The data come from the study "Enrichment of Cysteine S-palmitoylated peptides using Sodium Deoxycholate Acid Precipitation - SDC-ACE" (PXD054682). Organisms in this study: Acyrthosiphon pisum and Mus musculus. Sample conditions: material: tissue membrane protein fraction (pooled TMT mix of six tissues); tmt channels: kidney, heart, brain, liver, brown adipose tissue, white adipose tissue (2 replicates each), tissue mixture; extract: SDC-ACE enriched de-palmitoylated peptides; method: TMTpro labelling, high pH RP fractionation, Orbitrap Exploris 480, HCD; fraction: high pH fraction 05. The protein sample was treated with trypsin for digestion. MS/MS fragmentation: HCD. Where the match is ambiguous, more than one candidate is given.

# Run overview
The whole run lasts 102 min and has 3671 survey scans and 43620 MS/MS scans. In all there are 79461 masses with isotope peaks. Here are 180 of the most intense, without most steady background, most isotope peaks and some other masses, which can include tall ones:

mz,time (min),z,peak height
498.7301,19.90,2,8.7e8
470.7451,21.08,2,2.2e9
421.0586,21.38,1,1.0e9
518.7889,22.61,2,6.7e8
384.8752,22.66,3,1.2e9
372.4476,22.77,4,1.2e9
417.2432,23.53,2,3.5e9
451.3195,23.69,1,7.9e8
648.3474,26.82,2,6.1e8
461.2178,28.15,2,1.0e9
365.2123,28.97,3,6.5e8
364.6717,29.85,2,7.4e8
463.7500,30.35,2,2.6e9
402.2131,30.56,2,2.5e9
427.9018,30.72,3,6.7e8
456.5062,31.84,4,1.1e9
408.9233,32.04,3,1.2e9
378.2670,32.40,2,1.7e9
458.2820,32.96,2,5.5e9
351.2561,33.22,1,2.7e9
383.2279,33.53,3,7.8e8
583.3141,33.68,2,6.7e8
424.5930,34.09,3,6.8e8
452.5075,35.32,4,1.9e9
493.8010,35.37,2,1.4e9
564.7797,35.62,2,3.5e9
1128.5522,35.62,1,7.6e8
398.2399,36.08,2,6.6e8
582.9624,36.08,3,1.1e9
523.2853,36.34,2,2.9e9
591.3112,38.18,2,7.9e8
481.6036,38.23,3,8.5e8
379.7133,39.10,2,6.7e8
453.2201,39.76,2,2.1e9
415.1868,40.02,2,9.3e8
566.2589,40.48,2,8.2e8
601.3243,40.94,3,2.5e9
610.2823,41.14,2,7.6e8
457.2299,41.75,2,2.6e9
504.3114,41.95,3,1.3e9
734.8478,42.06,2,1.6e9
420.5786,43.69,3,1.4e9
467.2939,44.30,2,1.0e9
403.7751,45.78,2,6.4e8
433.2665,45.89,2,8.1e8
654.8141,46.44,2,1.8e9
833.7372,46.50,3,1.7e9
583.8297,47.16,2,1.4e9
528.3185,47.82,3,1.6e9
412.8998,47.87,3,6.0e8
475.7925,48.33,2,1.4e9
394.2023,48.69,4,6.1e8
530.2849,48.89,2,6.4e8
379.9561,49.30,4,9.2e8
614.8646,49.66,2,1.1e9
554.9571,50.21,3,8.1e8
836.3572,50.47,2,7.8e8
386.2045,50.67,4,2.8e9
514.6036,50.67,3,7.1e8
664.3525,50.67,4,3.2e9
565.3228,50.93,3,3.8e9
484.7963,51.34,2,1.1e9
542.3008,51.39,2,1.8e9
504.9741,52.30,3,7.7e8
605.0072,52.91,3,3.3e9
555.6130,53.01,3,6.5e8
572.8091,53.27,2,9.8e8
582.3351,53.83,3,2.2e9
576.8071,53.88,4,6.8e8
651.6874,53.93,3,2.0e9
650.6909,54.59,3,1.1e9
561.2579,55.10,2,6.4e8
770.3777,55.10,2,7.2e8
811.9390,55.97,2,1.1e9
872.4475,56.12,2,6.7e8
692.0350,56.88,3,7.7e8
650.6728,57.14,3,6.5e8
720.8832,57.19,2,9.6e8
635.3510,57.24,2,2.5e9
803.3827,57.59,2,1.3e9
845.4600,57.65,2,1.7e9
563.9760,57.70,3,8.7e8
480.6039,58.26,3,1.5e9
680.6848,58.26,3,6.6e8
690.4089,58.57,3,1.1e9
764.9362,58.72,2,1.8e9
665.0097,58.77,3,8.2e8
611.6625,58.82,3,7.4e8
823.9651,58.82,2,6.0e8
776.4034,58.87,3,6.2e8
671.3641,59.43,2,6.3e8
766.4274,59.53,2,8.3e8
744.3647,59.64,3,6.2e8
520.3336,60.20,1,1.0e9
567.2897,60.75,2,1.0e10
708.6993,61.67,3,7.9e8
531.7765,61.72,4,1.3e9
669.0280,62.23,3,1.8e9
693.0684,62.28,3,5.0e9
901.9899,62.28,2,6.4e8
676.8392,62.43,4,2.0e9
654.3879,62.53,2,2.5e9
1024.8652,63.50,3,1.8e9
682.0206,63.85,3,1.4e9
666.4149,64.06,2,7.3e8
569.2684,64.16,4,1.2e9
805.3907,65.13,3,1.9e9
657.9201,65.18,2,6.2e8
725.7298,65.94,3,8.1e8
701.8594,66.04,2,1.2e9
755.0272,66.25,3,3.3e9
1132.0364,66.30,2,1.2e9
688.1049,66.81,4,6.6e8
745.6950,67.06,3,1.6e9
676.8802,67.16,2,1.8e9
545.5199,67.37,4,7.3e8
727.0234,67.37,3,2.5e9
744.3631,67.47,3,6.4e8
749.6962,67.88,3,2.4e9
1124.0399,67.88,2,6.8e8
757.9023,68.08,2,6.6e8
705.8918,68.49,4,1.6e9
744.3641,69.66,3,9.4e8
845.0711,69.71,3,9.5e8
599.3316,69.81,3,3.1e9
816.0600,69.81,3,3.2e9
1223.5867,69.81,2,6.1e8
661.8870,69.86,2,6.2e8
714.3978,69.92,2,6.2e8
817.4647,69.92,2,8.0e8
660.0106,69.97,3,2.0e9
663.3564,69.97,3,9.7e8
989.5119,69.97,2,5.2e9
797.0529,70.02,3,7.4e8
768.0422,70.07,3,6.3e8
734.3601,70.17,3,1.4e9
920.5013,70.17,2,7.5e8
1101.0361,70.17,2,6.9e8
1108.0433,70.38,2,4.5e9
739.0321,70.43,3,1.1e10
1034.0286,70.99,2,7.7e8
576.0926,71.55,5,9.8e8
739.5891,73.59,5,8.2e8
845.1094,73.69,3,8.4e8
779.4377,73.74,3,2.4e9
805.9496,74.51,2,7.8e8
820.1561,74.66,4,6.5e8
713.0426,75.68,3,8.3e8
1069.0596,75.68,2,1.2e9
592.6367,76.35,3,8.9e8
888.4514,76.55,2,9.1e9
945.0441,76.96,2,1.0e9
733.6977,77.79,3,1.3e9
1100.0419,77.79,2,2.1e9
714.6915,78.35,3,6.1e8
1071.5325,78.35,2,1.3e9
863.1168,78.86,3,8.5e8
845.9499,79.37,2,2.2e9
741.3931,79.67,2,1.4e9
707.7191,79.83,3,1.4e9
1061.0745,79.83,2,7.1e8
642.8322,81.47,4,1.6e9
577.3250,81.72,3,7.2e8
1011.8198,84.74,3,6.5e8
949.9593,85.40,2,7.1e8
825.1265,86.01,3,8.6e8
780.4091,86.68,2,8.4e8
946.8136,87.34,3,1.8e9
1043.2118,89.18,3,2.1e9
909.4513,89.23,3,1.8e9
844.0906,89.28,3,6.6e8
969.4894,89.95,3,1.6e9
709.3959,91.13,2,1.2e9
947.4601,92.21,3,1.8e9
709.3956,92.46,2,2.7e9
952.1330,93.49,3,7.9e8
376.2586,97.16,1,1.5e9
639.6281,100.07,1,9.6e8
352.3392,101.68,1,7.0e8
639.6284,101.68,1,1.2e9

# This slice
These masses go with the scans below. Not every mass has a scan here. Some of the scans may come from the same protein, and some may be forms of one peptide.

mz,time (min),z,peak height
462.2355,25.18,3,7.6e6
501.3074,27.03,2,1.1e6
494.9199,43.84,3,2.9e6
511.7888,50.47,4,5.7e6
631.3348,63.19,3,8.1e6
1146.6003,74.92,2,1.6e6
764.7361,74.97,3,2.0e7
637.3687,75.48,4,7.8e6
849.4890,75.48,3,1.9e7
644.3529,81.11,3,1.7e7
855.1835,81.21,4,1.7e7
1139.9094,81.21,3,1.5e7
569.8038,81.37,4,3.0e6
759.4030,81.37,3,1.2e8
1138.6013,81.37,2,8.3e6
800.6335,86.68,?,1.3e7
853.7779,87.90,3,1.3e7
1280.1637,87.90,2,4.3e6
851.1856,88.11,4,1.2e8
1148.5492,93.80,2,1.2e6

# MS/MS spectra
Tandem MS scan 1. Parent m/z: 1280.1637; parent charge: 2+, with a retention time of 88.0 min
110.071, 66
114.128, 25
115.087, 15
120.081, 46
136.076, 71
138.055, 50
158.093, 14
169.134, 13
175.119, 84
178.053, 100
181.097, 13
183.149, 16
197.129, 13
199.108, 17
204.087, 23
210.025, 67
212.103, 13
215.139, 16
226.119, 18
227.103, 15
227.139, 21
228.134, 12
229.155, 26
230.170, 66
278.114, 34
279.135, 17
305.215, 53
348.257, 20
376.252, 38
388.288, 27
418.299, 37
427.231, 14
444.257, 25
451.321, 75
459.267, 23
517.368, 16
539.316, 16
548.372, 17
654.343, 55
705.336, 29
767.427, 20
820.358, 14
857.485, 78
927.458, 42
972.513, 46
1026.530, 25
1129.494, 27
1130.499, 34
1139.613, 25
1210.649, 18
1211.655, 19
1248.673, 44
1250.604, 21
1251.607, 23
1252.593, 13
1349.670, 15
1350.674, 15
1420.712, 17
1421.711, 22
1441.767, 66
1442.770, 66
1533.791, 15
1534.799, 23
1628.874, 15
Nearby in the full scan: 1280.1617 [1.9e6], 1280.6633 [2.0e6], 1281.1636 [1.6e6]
Candidates, best first:
* [+304.2071]-AYDLC[+57.0215]VLAVYDDGATALPATR [high]
From: Leucine-rich repeat and fibronectin type III domain-containing protein 1 (Lrfn1, Q2WF71)
Fragment annotation: 136.076 imm(Y); 158.093 y(1)-NH3; 175.119 y(1); 305.215 tag ion; 348.257 a(1); 376.252 b(1); 427.231 y(4)-NH3; 444.257 y(4); 539.316 b(2); 654.343 b(3); 767.427 b(4); 857.485 y(9); 927.458 b(5); 972.513 y(10); 1026.530 b(6); 1139.613 b(7); 1210.649 b(8); 1211.655 b(8) isotope; 1250.604 y(12); 1251.607 y(12) isotope; 1349.670 y(13); 1350.674 y(13) isotope; 1420.712 y(14); 1421.711 y(14) isotope; 1533.791 y(15); 1534.799 y(15) isotope

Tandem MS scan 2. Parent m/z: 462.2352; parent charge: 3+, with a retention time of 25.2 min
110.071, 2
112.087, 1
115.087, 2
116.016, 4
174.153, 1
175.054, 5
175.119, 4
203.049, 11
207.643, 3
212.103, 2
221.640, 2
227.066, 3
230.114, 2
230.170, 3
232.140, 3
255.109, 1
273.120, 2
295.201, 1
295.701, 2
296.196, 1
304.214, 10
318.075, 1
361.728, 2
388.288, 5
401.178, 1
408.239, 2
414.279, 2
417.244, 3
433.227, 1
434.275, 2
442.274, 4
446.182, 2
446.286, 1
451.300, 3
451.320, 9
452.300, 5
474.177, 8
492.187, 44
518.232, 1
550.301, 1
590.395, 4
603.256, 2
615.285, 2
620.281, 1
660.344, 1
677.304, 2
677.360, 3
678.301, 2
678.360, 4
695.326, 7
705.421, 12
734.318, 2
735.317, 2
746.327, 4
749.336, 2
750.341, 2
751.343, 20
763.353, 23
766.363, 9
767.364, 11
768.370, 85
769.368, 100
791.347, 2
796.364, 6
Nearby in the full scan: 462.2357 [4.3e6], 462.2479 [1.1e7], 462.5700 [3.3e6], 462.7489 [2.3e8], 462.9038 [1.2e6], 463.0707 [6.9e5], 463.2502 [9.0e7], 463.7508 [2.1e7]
Candidates, best first:
* [+304.2071]-HVDNPNGDGR [fairly high]
From: Egl nine homolog 1 (Egln1, Q91YE3) (or a close relative)
Fragment annotation: 110.071 imm(H); 112.087 imm(R-NH3); 175.119 y(1); 221.640 b(1)++; 232.140 y(2); 414.279 a(1); 442.274 b(1); 518.232 y(5); 615.285 y(6)

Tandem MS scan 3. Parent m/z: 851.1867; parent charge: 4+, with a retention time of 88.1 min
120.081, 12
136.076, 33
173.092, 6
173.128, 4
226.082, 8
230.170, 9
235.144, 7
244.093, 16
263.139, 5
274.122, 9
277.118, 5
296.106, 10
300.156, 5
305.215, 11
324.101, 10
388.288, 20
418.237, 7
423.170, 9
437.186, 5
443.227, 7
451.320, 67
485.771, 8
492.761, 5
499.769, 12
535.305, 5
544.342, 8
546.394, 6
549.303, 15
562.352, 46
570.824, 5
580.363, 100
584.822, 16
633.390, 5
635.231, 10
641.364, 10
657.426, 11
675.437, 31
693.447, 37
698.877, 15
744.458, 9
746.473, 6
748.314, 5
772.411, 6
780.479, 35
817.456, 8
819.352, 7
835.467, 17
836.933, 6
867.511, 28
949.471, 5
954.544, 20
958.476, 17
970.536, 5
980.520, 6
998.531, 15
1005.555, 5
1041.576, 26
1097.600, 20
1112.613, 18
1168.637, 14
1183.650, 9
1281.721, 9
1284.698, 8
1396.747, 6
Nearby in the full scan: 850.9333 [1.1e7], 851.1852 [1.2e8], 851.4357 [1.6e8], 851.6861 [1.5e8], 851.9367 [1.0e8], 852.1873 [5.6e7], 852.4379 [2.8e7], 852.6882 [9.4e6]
Candidates, best first:
* EK[+304.2071]LC[+57.0215]YVALDFENEMATAASSSSLEK[+304.2071] [medium]
* K[+304.2071]ELC[+57.0215]YVALDFENEMATAASSSSLEK[+304.2071] [very low]
The order of two neighbouring residues is in doubt.
From: Actin, alpha skeletal muscle (Acta1, P68134) (or a close relative), if the peptide is right
Fragment annotation (best match): 120.081 imm(F); 136.076 imm(Y); 173.092 int(AT); 226.082 int(EN-H2O); 235.144 int(YV-CO); 244.093 int(EN); 263.139 int(YV); 274.122 int(LC[+57.0215]); 277.118 int(FE); 296.106 int(C[+57.0215]Y-CO); 300.156 int(ALD); 305.215 tag ion; 324.101 int(C[+57.0215]Y); 418.237 b(4)++; 423.170 int(C[+57.0215]YV); 437.186 int(LC[+57.0215]Y); 451.320 y(1); 499.769 b(5)++; 544.342 b(2)-H2O; 546.394 int(K[+304.2071]L); 549.303 b(6)++; 562.352 b(2); 580.363 y(2); 584.822 b(7)++; 641.364 b(8)++; 657.426 b(3)-H2O; 675.437 b(3); 693.447 y(3); 698.877 b(9)++; 772.411 b(10)++; 780.479 y(4); 817.456 b(4)-H2O; 835.467 b(4); 836.933 b(11)++; 867.511 y(5); 949.471 b(13)-H2O++; 954.544 y(6); 958.476 b(13)++; 970.536 a(5); 980.520 b(5)-H2O; 998.531 b(5); 1041.576 y(7); 1097.600 b(6); 1112.613 y(8); 1168.637 b(7); 1183.650 y(9); 1281.721 b(8); 1284.698 y(10); 1396.747 b(9)

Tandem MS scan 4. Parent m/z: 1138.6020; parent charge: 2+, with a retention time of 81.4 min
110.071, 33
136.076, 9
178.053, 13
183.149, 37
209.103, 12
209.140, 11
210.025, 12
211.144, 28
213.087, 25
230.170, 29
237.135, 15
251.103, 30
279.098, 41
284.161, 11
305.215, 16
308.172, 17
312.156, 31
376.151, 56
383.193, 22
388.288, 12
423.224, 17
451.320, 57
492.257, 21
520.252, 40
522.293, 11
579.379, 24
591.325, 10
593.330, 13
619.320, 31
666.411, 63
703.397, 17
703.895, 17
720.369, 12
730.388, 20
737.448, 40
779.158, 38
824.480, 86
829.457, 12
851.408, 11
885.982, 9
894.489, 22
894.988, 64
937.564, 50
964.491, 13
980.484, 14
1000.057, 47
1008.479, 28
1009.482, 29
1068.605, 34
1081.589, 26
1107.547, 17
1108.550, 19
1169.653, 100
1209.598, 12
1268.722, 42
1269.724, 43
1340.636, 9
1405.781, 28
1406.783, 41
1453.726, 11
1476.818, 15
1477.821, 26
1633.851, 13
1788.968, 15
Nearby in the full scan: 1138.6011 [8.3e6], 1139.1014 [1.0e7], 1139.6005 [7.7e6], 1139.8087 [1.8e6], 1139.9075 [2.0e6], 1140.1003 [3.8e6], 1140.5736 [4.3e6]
Candidates, best first:
* DYPLPDVAHVTMLSASQK[+304.2071] [high]
From: Cytochrome c oxidase subunit 4 isoform 1, mitochondrial (Cox4i1, P19783)
Fragment annotation: 110.071 imm(H); 136.076 imm(Y); 183.149 int(PL-CO); 209.103 int(AH); 209.140 int(HV-CO); 211.144 int(PL); 213.087 int(PD); 237.135 int(HV); 251.103 a(2); 279.098 b(2); 305.215 tag ion; 308.172 int(VAH); 312.156 int(PDV); 376.151 b(3); 383.193 int(PDVA); 423.224 int(PLPD); 451.320 y(1); 520.252 int(PDVAH); 522.293 int(PLPDV); 579.379 y(2); 593.330 int(PLPDVA); 619.320 int(PDVAHV); 666.411 y(3); 703.397 y(10)++; 703.895 y(10)++ isotope; 737.448 y(4); 824.480 y(5); 885.982 y(14)-NH3++; 894.489 y(14)++; 937.564 y(6); 980.484 a(9); 1008.479 b(9); 1009.482 b(9) isotope; 1068.605 y(7); 1107.547 b(10); 1108.550 b(10) isotope; 1169.653 y(8); 1268.722 y(9); 1269.724 y(9) isotope; 1405.781 y(10); 1406.783 y(10) isotope; 1476.818 y(11); 1477.821 y(11) isotope

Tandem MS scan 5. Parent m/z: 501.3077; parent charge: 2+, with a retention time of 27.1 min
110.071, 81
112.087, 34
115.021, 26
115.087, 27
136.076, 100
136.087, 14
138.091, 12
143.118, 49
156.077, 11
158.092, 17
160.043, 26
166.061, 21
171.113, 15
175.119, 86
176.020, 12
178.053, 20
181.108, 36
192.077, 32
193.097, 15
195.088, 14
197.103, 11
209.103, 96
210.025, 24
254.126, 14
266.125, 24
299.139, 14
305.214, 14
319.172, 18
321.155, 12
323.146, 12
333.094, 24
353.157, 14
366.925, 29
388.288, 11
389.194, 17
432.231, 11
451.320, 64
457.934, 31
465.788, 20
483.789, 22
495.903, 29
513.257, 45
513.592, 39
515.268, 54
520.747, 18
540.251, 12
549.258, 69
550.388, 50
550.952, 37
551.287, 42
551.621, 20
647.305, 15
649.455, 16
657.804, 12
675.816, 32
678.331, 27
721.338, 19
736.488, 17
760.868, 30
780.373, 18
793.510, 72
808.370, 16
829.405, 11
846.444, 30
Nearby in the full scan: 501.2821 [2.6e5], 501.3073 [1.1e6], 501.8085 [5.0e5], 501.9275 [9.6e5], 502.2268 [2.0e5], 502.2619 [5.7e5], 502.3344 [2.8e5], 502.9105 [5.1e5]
Candidates, best first:
* AHGSVVK[+304.2071] [high]
From: Cytochrome c oxidase subunit 4 isoform 1, mitochondrial (Cox4i1, P19783)
Fragment annotation: 110.071 imm(H); 181.108 a(2); 209.103 b(2); 266.125 b(3); 305.214 tag ion; 353.157 b(4); 451.320 y(1); 465.788 y(6)++; 550.388 y(2); 649.455 y(3); 736.488 y(4); 793.510 y(5)

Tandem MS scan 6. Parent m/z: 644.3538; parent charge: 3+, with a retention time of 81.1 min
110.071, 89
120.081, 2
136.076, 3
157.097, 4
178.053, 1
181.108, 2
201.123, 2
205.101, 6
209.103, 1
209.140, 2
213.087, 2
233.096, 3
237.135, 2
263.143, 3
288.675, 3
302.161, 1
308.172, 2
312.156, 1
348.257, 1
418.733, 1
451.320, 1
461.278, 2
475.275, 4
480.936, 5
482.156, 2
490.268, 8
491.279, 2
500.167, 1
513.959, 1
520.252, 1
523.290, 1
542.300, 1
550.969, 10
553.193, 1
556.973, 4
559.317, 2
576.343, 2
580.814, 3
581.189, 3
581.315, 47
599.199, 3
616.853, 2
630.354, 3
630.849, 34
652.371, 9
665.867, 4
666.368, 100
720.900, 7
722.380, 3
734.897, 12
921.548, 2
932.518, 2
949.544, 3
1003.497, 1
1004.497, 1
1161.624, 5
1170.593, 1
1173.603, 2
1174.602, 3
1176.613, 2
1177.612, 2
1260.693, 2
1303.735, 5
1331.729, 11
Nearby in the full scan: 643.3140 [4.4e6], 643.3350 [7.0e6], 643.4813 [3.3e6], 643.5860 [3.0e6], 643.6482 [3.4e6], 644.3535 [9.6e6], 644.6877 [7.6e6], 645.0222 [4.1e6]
Candidates, best first:
* [+304.2071]-RDYPLPDVAHVTML [high]
From: Cytochrome c oxidase subunit 4 isoform 1, mitochondrial (Cox4i1, P19783)
Fragment annotation: 110.071 imm(H); 136.076 imm(Y); 181.108 int(AH-CO); 201.123 int(VT); 205.101 int(TM-CO); 209.103 int(AH); 209.140 int(HV-CO); 213.087 int(PD); 233.096 int(TM); 237.135 int(HV); 263.143 y(2); 288.675 b(2)++; 308.172 int(VAH); 312.156 int(PDV); 418.733 b(4)++; 475.275 b(5)++; 520.252 int(PDVAH); 559.317 b(2)-NH3; 576.343 b(2); 581.315 b(7)++; 630.849 b(8)++; 666.368 b(9)++; 722.380 b(3)-NH3; 734.897 b(10)++; 921.548 a(5); 932.518 b(5)-NH3; 949.544 b(5); 1161.624 b(7); 1260.693 b(8); 1303.735 a(9); 1331.729 b(9)

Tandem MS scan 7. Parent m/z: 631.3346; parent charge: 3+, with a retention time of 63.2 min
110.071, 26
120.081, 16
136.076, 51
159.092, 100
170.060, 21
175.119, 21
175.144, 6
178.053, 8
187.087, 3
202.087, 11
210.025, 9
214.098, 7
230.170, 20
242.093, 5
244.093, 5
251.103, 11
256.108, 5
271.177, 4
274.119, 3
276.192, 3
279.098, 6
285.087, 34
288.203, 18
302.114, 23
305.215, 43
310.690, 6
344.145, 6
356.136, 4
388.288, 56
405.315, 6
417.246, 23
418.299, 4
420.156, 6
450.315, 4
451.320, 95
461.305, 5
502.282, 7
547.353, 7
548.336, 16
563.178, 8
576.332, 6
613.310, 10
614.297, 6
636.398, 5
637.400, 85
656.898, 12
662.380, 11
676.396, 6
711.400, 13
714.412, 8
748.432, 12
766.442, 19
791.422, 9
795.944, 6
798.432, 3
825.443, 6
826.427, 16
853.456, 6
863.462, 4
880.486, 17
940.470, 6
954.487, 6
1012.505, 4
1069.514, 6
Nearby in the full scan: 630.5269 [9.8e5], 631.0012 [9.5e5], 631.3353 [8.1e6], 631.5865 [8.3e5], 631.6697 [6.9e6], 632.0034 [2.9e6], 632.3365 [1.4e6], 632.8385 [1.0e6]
Candidates, best first:
* WDYDK[+304.2071]NEWK[+304.2071] [high]
From: Cytochrome c oxidase subunit 4 isoform 1, mitochondrial (Cox4i1, P19783)
Fragment annotation: 136.076 imm(Y); 159.092 imm(W); 244.093 int(NE); 251.103 int(DY-CO); 274.119 a(2); 279.098 int(DY); 302.114 b(2); 305.215 tag ion; 310.690 y(2)-NH3++; 451.320 y(1); 547.353 int(K[+304.2071]N); 548.336 int(DK[+304.2071]); 637.400 y(2); 656.898 y(5)++; 662.380 int(DK[+304.2071]N); 676.396 int(K[+304.2071]NE); 711.400 int(YDK[+304.2071]); 714.412 y(6)++; 748.432 y(3)-H2O; 766.442 y(3); 791.422 int(DK[+304.2071]NE); 795.944 y(7)++; 825.443 int(YDK[+304.2071]N); 826.427 int(DYDK[+304.2071]); 853.456 y(8)++; 863.462 y(4)-NH3; 880.486 y(4); 1012.505 b(5)

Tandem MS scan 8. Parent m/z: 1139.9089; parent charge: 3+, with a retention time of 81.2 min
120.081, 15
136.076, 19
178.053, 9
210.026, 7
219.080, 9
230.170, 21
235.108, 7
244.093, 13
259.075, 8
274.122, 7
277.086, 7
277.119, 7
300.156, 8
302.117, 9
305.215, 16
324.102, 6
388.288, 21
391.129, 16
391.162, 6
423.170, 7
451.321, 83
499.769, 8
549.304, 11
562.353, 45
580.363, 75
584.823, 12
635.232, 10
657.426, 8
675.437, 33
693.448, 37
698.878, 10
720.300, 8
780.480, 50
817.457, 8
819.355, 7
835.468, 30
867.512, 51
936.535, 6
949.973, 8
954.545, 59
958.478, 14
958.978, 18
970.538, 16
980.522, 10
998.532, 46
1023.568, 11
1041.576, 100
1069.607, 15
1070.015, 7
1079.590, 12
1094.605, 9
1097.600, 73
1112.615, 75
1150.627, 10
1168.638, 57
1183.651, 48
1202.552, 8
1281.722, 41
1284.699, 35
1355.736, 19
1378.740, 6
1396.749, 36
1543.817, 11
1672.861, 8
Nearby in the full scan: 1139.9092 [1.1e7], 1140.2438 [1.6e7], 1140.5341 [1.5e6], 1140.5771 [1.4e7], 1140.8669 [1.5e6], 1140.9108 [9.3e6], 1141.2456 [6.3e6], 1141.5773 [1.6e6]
Candidates, best first:
* EK[+304.2071]LC[+57.0215]YVALDFENEM[+15.9949]ATAASSSSLEK[+304.2071] [high]
From: Actin, alpha skeletal muscle (Acta1, P68134) (or a close relative)
Fragment annotation: 120.081 imm(F); 136.076 imm(Y); 219.080 int(M[+15.9949]A); 244.093 int(EN); 259.075 int(EM[+15.9949]-H2O); 274.122 int(LC[+57.0215]); 277.086 int(EM[+15.9949]); 277.119 int(FE); 300.156 int(ALD); 305.215 tag ion; 324.102 int(C[+57.0215]Y); 391.129 int(NEM[+15.9949]); 391.162 int(FEN); 423.170 int(C[+57.0215]YV); 451.321 y(1); 499.769 b(5)++; 549.304 b(6)++; 562.353 b(2); 580.363 y(2); 584.823 b(7)++; 657.426 b(3)-H2O; 675.437 b(3); 693.448 y(3); 698.878 b(9)++; 780.480 y(4); 817.457 b(4)-H2O; 835.468 b(4); 867.512 y(5); 936.535 y(6)-H2O; 954.545 y(6); 958.478 b(13)++; 958.978 b(13)++ isotope; 970.538 a(5); 980.522 b(5)-H2O; 998.532 b(5); 1023.568 y(7)-H2O; 1041.576 y(7); 1069.607 a(6); 1079.590 b(6)-H2O; 1094.605 y(8)-H2O; 1097.600 b(6); 1112.615 y(8); 1150.627 b(7)-H2O; 1168.638 b(7); 1183.651 y(9); 1281.722 b(8); 1284.699 y(10); 1355.736 y(11); 1378.740 b(9)-H2O; 1396.749 b(9); 1543.817 b(10); 1672.861 b(11)

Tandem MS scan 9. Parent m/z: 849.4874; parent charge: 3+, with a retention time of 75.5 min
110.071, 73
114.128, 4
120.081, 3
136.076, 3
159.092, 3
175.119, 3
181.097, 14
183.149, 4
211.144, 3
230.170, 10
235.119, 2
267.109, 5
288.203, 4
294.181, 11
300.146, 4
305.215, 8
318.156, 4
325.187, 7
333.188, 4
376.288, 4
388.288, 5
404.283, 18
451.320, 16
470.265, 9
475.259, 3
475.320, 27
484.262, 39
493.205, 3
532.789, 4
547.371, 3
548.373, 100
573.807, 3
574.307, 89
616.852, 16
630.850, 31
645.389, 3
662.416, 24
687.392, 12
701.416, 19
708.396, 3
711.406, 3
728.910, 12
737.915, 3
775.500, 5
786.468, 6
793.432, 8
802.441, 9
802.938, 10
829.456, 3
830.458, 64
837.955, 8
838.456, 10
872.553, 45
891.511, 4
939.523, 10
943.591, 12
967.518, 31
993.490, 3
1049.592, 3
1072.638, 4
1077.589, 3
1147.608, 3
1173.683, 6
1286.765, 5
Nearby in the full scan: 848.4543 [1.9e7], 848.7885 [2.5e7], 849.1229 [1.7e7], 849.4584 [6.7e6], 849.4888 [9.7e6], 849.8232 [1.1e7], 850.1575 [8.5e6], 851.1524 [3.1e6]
Candidates, best first:
* [+304.2071]-VAPEEHPT[-18.0106]LLTEAPLNPK[+304.2071] [fairly high]
From: Actin, alpha skeletal muscle (Acta1, P68134) (or a close relative)
Fragment annotation: 110.071 imm(H); 181.097 int(PT[-18.0106]); 183.149 int(PL-CO); 211.144 int(PL); 235.119 int(HP); 267.109 int(EH); 294.181 int(PT[-18.0106]L); 300.146 int(HPT[-18.0106]-H2O); 305.215 tag ion; 318.156 int(HPT[-18.0106]); 325.187 int(PLN); 376.288 a(1); 404.283 b(1); 451.320 y(1); 475.259 b(6)-H2O++; 475.320 b(2); 484.262 b(6)++; 493.205 int(PEEH); 532.789 b(7)++; 548.373 y(2); 574.307 b(8)++; 630.850 b(9)++; 645.389 y(3)-NH3; 662.416 y(3); 687.392 b(10)++; 701.416 b(4); 728.910 b(11)-H2O++; 737.915 b(11)++; 775.500 y(4); 793.432 b(12)-H2O++; 802.441 b(12)++; 802.938 b(12)++ isotope; 830.458 b(5); 837.955 b(13)++; 838.456 b(13)++ isotope; 872.553 y(5); 939.523 a(6); 943.591 y(6); 967.518 b(6); 1072.638 y(7); 1147.608 b(8); 1173.683 y(8); 1286.765 y(9)

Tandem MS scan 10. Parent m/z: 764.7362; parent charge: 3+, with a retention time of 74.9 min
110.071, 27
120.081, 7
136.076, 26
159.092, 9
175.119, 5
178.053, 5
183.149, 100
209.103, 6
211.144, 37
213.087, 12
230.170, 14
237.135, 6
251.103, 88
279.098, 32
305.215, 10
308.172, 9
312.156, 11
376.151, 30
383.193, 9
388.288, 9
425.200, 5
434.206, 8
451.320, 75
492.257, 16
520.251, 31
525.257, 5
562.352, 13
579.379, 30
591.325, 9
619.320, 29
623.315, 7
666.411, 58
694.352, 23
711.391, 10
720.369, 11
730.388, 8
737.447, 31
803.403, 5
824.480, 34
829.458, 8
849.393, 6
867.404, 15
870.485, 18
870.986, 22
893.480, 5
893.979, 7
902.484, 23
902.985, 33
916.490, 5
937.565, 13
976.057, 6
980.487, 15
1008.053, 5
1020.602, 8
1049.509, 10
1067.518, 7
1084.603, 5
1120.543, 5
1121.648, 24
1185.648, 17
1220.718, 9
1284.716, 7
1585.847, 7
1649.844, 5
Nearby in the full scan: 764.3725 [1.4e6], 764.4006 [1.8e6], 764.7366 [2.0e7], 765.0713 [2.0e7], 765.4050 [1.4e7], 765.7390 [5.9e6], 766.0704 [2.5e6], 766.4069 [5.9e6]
Relative to scan 4, this peptide measures about 16.00 Da heavier. Shared peaks include scan 4's b(2), b(3), y(1), y(2), y(3), y(4), y(5) and y(6). Shifted by that mass, divided by the ion's charge: scan 4's y(7) to 1084.603, y(8) to 1185.648, y(9) to 1284.716, y(10)++ to 711.391, y(14)++ to 902.484.
Candidates, best first:
* DYPLPDVAHVTM[+15.9949]LSASQK[+304.2071] [high]
From: Cytochrome c oxidase subunit 4 isoform 1, mitochondrial (Cox4i1, P19783)
Fragment annotation: 110.071 imm(H); 136.076 imm(Y); 183.149 int(PL-CO); 209.103 int(AH); 211.144 int(PL); 213.087 int(PD); 237.135 int(HV); 251.103 a(2); 279.098 b(2); 305.215 tag ion; 308.172 int(VAH); 312.156 int(PDV); 376.151 b(3); 383.193 int(PDVA); 451.320 y(1); 520.251 int(PDVAH); 562.352 y(2)-NH3; 579.379 y(2); 619.320 int(PDVAHV); 666.411 y(3); 711.391 y(10)++; 737.447 y(4); 824.480 y(5); 870.485 y(14)-CH4SO++; 870.986 y(14)-CH4SO++ isotope; 893.480 y(14)-H2O++; 893.979 y(14)-NH3++; 902.484 y(14)++; 902.985 y(14)++ isotope; 937.565 y(6); 1020.602 y(7)-CH4SO; 1084.603 y(7); 1121.648 y(8)-CH4SO; 1185.648 y(8); 1220.718 y(9)-CH4SO; 1284.716 y(9)

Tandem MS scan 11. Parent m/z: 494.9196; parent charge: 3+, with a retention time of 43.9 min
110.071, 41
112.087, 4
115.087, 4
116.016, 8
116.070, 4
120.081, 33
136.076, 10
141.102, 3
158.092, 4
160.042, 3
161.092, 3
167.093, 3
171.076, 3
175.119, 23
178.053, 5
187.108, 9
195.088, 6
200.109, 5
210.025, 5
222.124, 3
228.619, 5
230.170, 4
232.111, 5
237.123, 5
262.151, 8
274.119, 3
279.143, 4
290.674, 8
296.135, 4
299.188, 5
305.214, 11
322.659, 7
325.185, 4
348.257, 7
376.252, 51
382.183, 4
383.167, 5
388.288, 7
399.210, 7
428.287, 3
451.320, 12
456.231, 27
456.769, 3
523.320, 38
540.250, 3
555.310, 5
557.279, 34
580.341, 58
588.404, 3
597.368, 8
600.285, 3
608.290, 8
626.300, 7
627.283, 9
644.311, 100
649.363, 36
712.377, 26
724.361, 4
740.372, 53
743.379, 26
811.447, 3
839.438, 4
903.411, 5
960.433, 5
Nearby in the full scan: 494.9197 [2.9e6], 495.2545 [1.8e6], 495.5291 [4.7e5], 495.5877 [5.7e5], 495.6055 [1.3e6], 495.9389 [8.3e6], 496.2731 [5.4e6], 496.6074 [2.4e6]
Candidates, best first:
* [+304.2071]-AFGC[+57.0215]VSTGHSR [high]
From: Myosin XVIIIb (Myo18b, E9PV66)
Fragment annotation: 110.071 imm(H); 112.087 imm(R-NH3); 120.081 imm(F); 158.092 y(1)-NH3; 167.093 int(GH-CO); 175.119 y(1); 187.108 int(VS); 195.088 int(GH); 200.109 y(3)++; 228.619 y(4)++; 262.151 y(2); 279.143 y(5)++; 296.135 int(TGH); 305.214 tag ion; 322.659 y(6)++; 348.257 a(1); 376.252 b(1); 382.183 y(3)-NH3; 383.167 int(STGH); 399.210 y(3); 456.231 y(4); 523.320 b(2); 540.250 y(5)-NH3; 557.279 y(5); 580.341 b(3); 626.300 y(6)-H2O; 627.283 y(6)-NH3; 644.311 y(6); 712.377 a(4); 740.372 b(4); 743.379 y(7); 811.447 a(5); 839.438 b(5); 903.411 y(8); 960.433 y(9)

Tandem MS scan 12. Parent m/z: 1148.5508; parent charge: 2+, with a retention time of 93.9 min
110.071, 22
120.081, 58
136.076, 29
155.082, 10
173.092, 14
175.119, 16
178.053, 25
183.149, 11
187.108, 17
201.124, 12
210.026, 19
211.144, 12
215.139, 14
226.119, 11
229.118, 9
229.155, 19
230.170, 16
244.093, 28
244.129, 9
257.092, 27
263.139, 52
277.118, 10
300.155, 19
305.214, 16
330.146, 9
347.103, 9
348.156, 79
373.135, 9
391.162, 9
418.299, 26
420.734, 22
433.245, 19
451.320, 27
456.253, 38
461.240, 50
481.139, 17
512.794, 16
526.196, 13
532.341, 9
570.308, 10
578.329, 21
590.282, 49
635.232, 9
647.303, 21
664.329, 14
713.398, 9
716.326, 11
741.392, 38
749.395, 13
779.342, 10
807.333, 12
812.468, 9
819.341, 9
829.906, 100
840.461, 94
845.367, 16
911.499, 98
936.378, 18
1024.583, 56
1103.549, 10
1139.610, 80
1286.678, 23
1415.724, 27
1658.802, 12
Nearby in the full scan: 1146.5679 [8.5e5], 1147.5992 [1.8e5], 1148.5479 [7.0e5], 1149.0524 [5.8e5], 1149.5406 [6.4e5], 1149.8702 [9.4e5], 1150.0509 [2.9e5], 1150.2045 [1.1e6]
Candidates, best first:
* [+304.2071]-LC[+57.0215]YVALDFENEMATAASS [high]
From: Actin, alpha skeletal muscle (Acta1, P68134) (or a close relative)
Fragment annotation: 120.081 imm(F); 136.076 imm(Y); 226.119 int(ATA-H2O); 244.129 int(ATA); 300.155 int(ALD); 305.214 tag ion; 373.135 int(ENE); 391.162 int(FEN); 418.299 b(1); 578.329 b(2); 713.398 a(3); 741.392 b(3); 812.468 a(4); 840.461 b(4); 911.499 b(5); 1024.583 b(6); 1139.610 b(7); 1286.678 b(8); 1415.724 b(9); 1658.802 b(11)

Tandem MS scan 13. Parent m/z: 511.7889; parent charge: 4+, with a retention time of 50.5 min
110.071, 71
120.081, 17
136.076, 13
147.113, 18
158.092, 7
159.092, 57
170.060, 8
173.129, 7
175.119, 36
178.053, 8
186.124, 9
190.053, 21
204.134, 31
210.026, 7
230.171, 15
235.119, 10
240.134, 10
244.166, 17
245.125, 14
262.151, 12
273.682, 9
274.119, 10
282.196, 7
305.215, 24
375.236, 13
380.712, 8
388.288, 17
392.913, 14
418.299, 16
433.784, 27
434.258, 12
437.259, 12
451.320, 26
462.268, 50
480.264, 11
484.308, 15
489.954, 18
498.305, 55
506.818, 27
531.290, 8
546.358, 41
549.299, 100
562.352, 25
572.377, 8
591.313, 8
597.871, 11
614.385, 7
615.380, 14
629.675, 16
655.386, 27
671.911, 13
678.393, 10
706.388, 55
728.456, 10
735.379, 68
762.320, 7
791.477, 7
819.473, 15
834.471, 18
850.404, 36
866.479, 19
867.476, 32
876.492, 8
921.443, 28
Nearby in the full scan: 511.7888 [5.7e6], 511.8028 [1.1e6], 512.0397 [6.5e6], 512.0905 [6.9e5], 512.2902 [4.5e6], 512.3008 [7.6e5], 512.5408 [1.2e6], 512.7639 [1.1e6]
Candidates, best first:
* EK[+304.2071]EK[+304.2071]ADWSSLSR [high]
From: Cytochrome c oxidase subunit 4 isoform 1, mitochondrial (Cox4i1, P19783)
Fragment annotation: 158.092 y(1)-NH3; 159.092 imm(W); 175.119 y(1); 245.125 y(2)-NH3; 262.151 y(2); 305.215 tag ion; 375.236 y(3); 437.259 b(6)+++; 462.268 y(4); 531.290 y(5)-H2O; 549.299 y(5); 562.352 b(2); 597.871 b(5)++; 655.386 b(6)++; 735.379 y(6); 850.404 y(7); 921.443 y(8)

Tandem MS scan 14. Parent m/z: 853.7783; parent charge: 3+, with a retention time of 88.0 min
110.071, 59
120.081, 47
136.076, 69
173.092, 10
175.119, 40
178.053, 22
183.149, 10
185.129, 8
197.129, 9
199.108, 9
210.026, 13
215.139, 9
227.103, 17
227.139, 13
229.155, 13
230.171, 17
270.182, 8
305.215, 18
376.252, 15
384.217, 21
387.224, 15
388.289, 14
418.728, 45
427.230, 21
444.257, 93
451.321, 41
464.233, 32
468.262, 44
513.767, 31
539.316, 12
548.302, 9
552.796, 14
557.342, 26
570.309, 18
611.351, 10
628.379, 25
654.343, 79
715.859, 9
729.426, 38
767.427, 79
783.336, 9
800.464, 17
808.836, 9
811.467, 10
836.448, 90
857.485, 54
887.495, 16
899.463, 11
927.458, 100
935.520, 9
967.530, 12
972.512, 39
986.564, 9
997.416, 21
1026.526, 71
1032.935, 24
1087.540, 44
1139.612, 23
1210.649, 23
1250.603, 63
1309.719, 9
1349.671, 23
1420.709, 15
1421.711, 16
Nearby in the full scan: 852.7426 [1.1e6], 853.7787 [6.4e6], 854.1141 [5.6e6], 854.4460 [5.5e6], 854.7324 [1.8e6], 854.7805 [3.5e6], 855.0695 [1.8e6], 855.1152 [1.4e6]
The same neutral mass as scan 1, in a different charge state and at about the same time. Shared peaks include that scan's b(8), y(1), y(4), y(9), y(10), y(12), y(13) and y(14).
Candidates, best first:
* [+304.2071]-AYDLC[+57.0215]VLAVYDDGATALPATR [high]
From: Leucine-rich repeat and fibronectin type III domain-containing protein 1 (Lrfn1, Q2WF71)
Fragment annotation: 136.076 imm(Y); 173.092 int(AT); 175.119 y(1); 185.129 int(LA); 305.215 tag ion; 376.252 b(1); 427.230 y(4)-NH3; 444.257 y(4); 539.316 b(2); 557.342 y(5); 611.351 y(6)-NH3; 628.379 y(6); 654.343 b(3); 729.426 y(7); 767.427 b(4); 800.464 y(8); 857.485 y(9); 899.463 a(5); 927.458 b(5); 972.512 y(10); 1026.526 b(6); 1087.540 y(11); 1139.612 b(7); 1210.649 b(8); 1250.603 y(12); 1309.719 b(9); 1349.671 y(13); 1420.709 y(14); 1421.711 y(14) isotope

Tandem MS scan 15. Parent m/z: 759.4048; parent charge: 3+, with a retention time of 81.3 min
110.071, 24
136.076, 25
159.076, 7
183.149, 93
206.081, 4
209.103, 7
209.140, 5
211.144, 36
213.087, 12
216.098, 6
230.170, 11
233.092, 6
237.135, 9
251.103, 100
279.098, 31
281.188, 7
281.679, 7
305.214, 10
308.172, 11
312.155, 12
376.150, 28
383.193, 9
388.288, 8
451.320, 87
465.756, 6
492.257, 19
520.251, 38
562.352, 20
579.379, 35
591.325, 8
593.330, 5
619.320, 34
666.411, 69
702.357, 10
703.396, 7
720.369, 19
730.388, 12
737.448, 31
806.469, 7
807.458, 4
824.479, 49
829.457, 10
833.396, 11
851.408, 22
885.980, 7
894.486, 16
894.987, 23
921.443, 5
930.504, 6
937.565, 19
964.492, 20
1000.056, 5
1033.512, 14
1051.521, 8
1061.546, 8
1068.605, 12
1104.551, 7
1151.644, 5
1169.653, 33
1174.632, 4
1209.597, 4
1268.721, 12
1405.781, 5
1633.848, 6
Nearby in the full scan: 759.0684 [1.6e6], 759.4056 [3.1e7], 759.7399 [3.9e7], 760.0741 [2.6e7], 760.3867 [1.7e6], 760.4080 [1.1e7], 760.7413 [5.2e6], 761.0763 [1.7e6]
Same neutral mass as scan 4, at another charge and at about the same time. Recurring here: scan 4's y(5), y(6), y(7), y(8), y(9), y(10), y(10)++ and y(14)++.
Candidates, best first:
* DYPLPDVAHVTMLSASQK[+304.2071] [high]
From: Cytochrome c oxidase subunit 4 isoform 1, mitochondrial (Cox4i1, P19783)
Fragment annotation: 110.071 imm(H); 136.076 imm(Y); 159.076 int(SA); 183.149 int(PL-CO); 209.103 int(AH); 209.140 int(HV-CO); 211.144 int(PL); 213.087 int(PD); 216.098 int(SQ); 237.135 int(HV); 251.103 a(2); 279.098 b(2); 281.679 y(2)-NH3++; 305.214 tag ion; 308.172 int(VAH); 312.155 int(PDV); 376.150 b(3); 383.193 int(PDVA); 451.320 y(1); 520.251 int(PDVAH); 562.352 y(2)-NH3; 579.379 y(2); 593.330 int(PLPDVA); 619.320 int(PDVAHV); 666.411 y(3); 703.396 y(10)++; 737.448 y(4); 806.469 y(5)-H2O; 807.458 y(5)-NH3; 824.479 y(5); 885.980 y(14)-NH3++; 894.486 y(14)++; 894.987 y(14)++ isotope; 937.565 y(6); 1068.605 y(7); 1151.644 y(8)-H2O; 1169.653 y(8); 1268.721 y(9); 1405.781 y(10)

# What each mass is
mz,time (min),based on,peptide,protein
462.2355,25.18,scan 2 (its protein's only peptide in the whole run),[+304.2071]-HVDNPNGDGR,Egln1 (or a close relative) (rests on one peptide)
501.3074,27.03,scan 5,AHGSVVK[+304.2071],Cox4i1
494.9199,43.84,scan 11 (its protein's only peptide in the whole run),[+304.2071]-AFGC[+57.0215]VSTGHSR,Myo18b (rests on one peptide)
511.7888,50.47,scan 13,EK[+304.2071]EK[+304.2071]ADWSSLSR,Cox4i1
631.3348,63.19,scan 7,WDYDK[+304.2071]NEWK[+304.2071],Cox4i1
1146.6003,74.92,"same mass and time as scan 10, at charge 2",DYPLPDVAHVTM[+15.9949]LSASQK[+304.2071],Cox4i1
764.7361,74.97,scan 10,DYPLPDVAHVTM[+15.9949]LSASQK[+304.2071],Cox4i1
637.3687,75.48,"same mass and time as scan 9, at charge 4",[+304.2071]-VAPEEHPT[-18.0106]LLTEAPLNPK[+304.2071],Acta1 (or a close relative)
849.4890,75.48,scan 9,[+304.2071]-VAPEEHPT[-18.0106]LLTEAPLNPK[+304.2071],Acta1 (or a close relative)
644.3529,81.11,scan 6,[+304.2071]-RDYPLPDVAHVTML,Cox4i1
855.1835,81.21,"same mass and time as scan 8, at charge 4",EK[+304.2071]LC[+57.0215]YVALDFENEM[+15.9949]ATAASSSSLEK[+304.2071],Acta1 (or a close relative)
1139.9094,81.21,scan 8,EK[+304.2071]LC[+57.0215]YVALDFENEM[+15.9949]ATAASSSSLEK[+304.2071],Acta1 (or a close relative)
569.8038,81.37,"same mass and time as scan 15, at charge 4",DYPLPDVAHVTMLSASQK[+304.2071],Cox4i1
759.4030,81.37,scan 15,DYPLPDVAHVTMLSASQK[+304.2071],Cox4i1
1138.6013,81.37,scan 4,DYPLPDVAHVTMLSASQK[+304.2071],Cox4i1
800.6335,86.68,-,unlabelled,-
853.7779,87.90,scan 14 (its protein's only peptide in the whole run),[+304.2071]-AYDLC[+57.0215]VLAVYDDGATALPATR,Lrfn1 (rests on one peptide)
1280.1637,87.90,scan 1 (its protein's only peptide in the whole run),[+304.2071]-AYDLC[+57.0215]VLAVYDDGATALPATR,Lrfn1 (rests on one peptide)
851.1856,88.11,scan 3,EK[+304.2071]LC[+57.0215]YVALDFENEMATAASSSSLEK[+304.2071] (uncertain),"Acta1 (or a close relative), if the peptide is right"
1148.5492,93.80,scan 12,[+304.2071]-LC[+57.0215]YVALDFENEMATAASS,Acta1 (or a close relative)

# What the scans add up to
- Scans 4, 5, 6, 7, 10, 13 and 15: 5 peptides of Cytochrome c oxidase subunit 4 isoform 1, mitochondrial (Cox4i1, P19783). These scans cover residues 23-29, 42-60, 64-75 and 160-168 of its 169 residues.
- Scans 8, 9 and 12: 3 peptides of Actin, alpha skeletal muscle (Acta1, P68134). These scans cover residues 98-115 and 216-240 of its 377 residues. Each could also come from a close relative. Scan 3 may belong here too.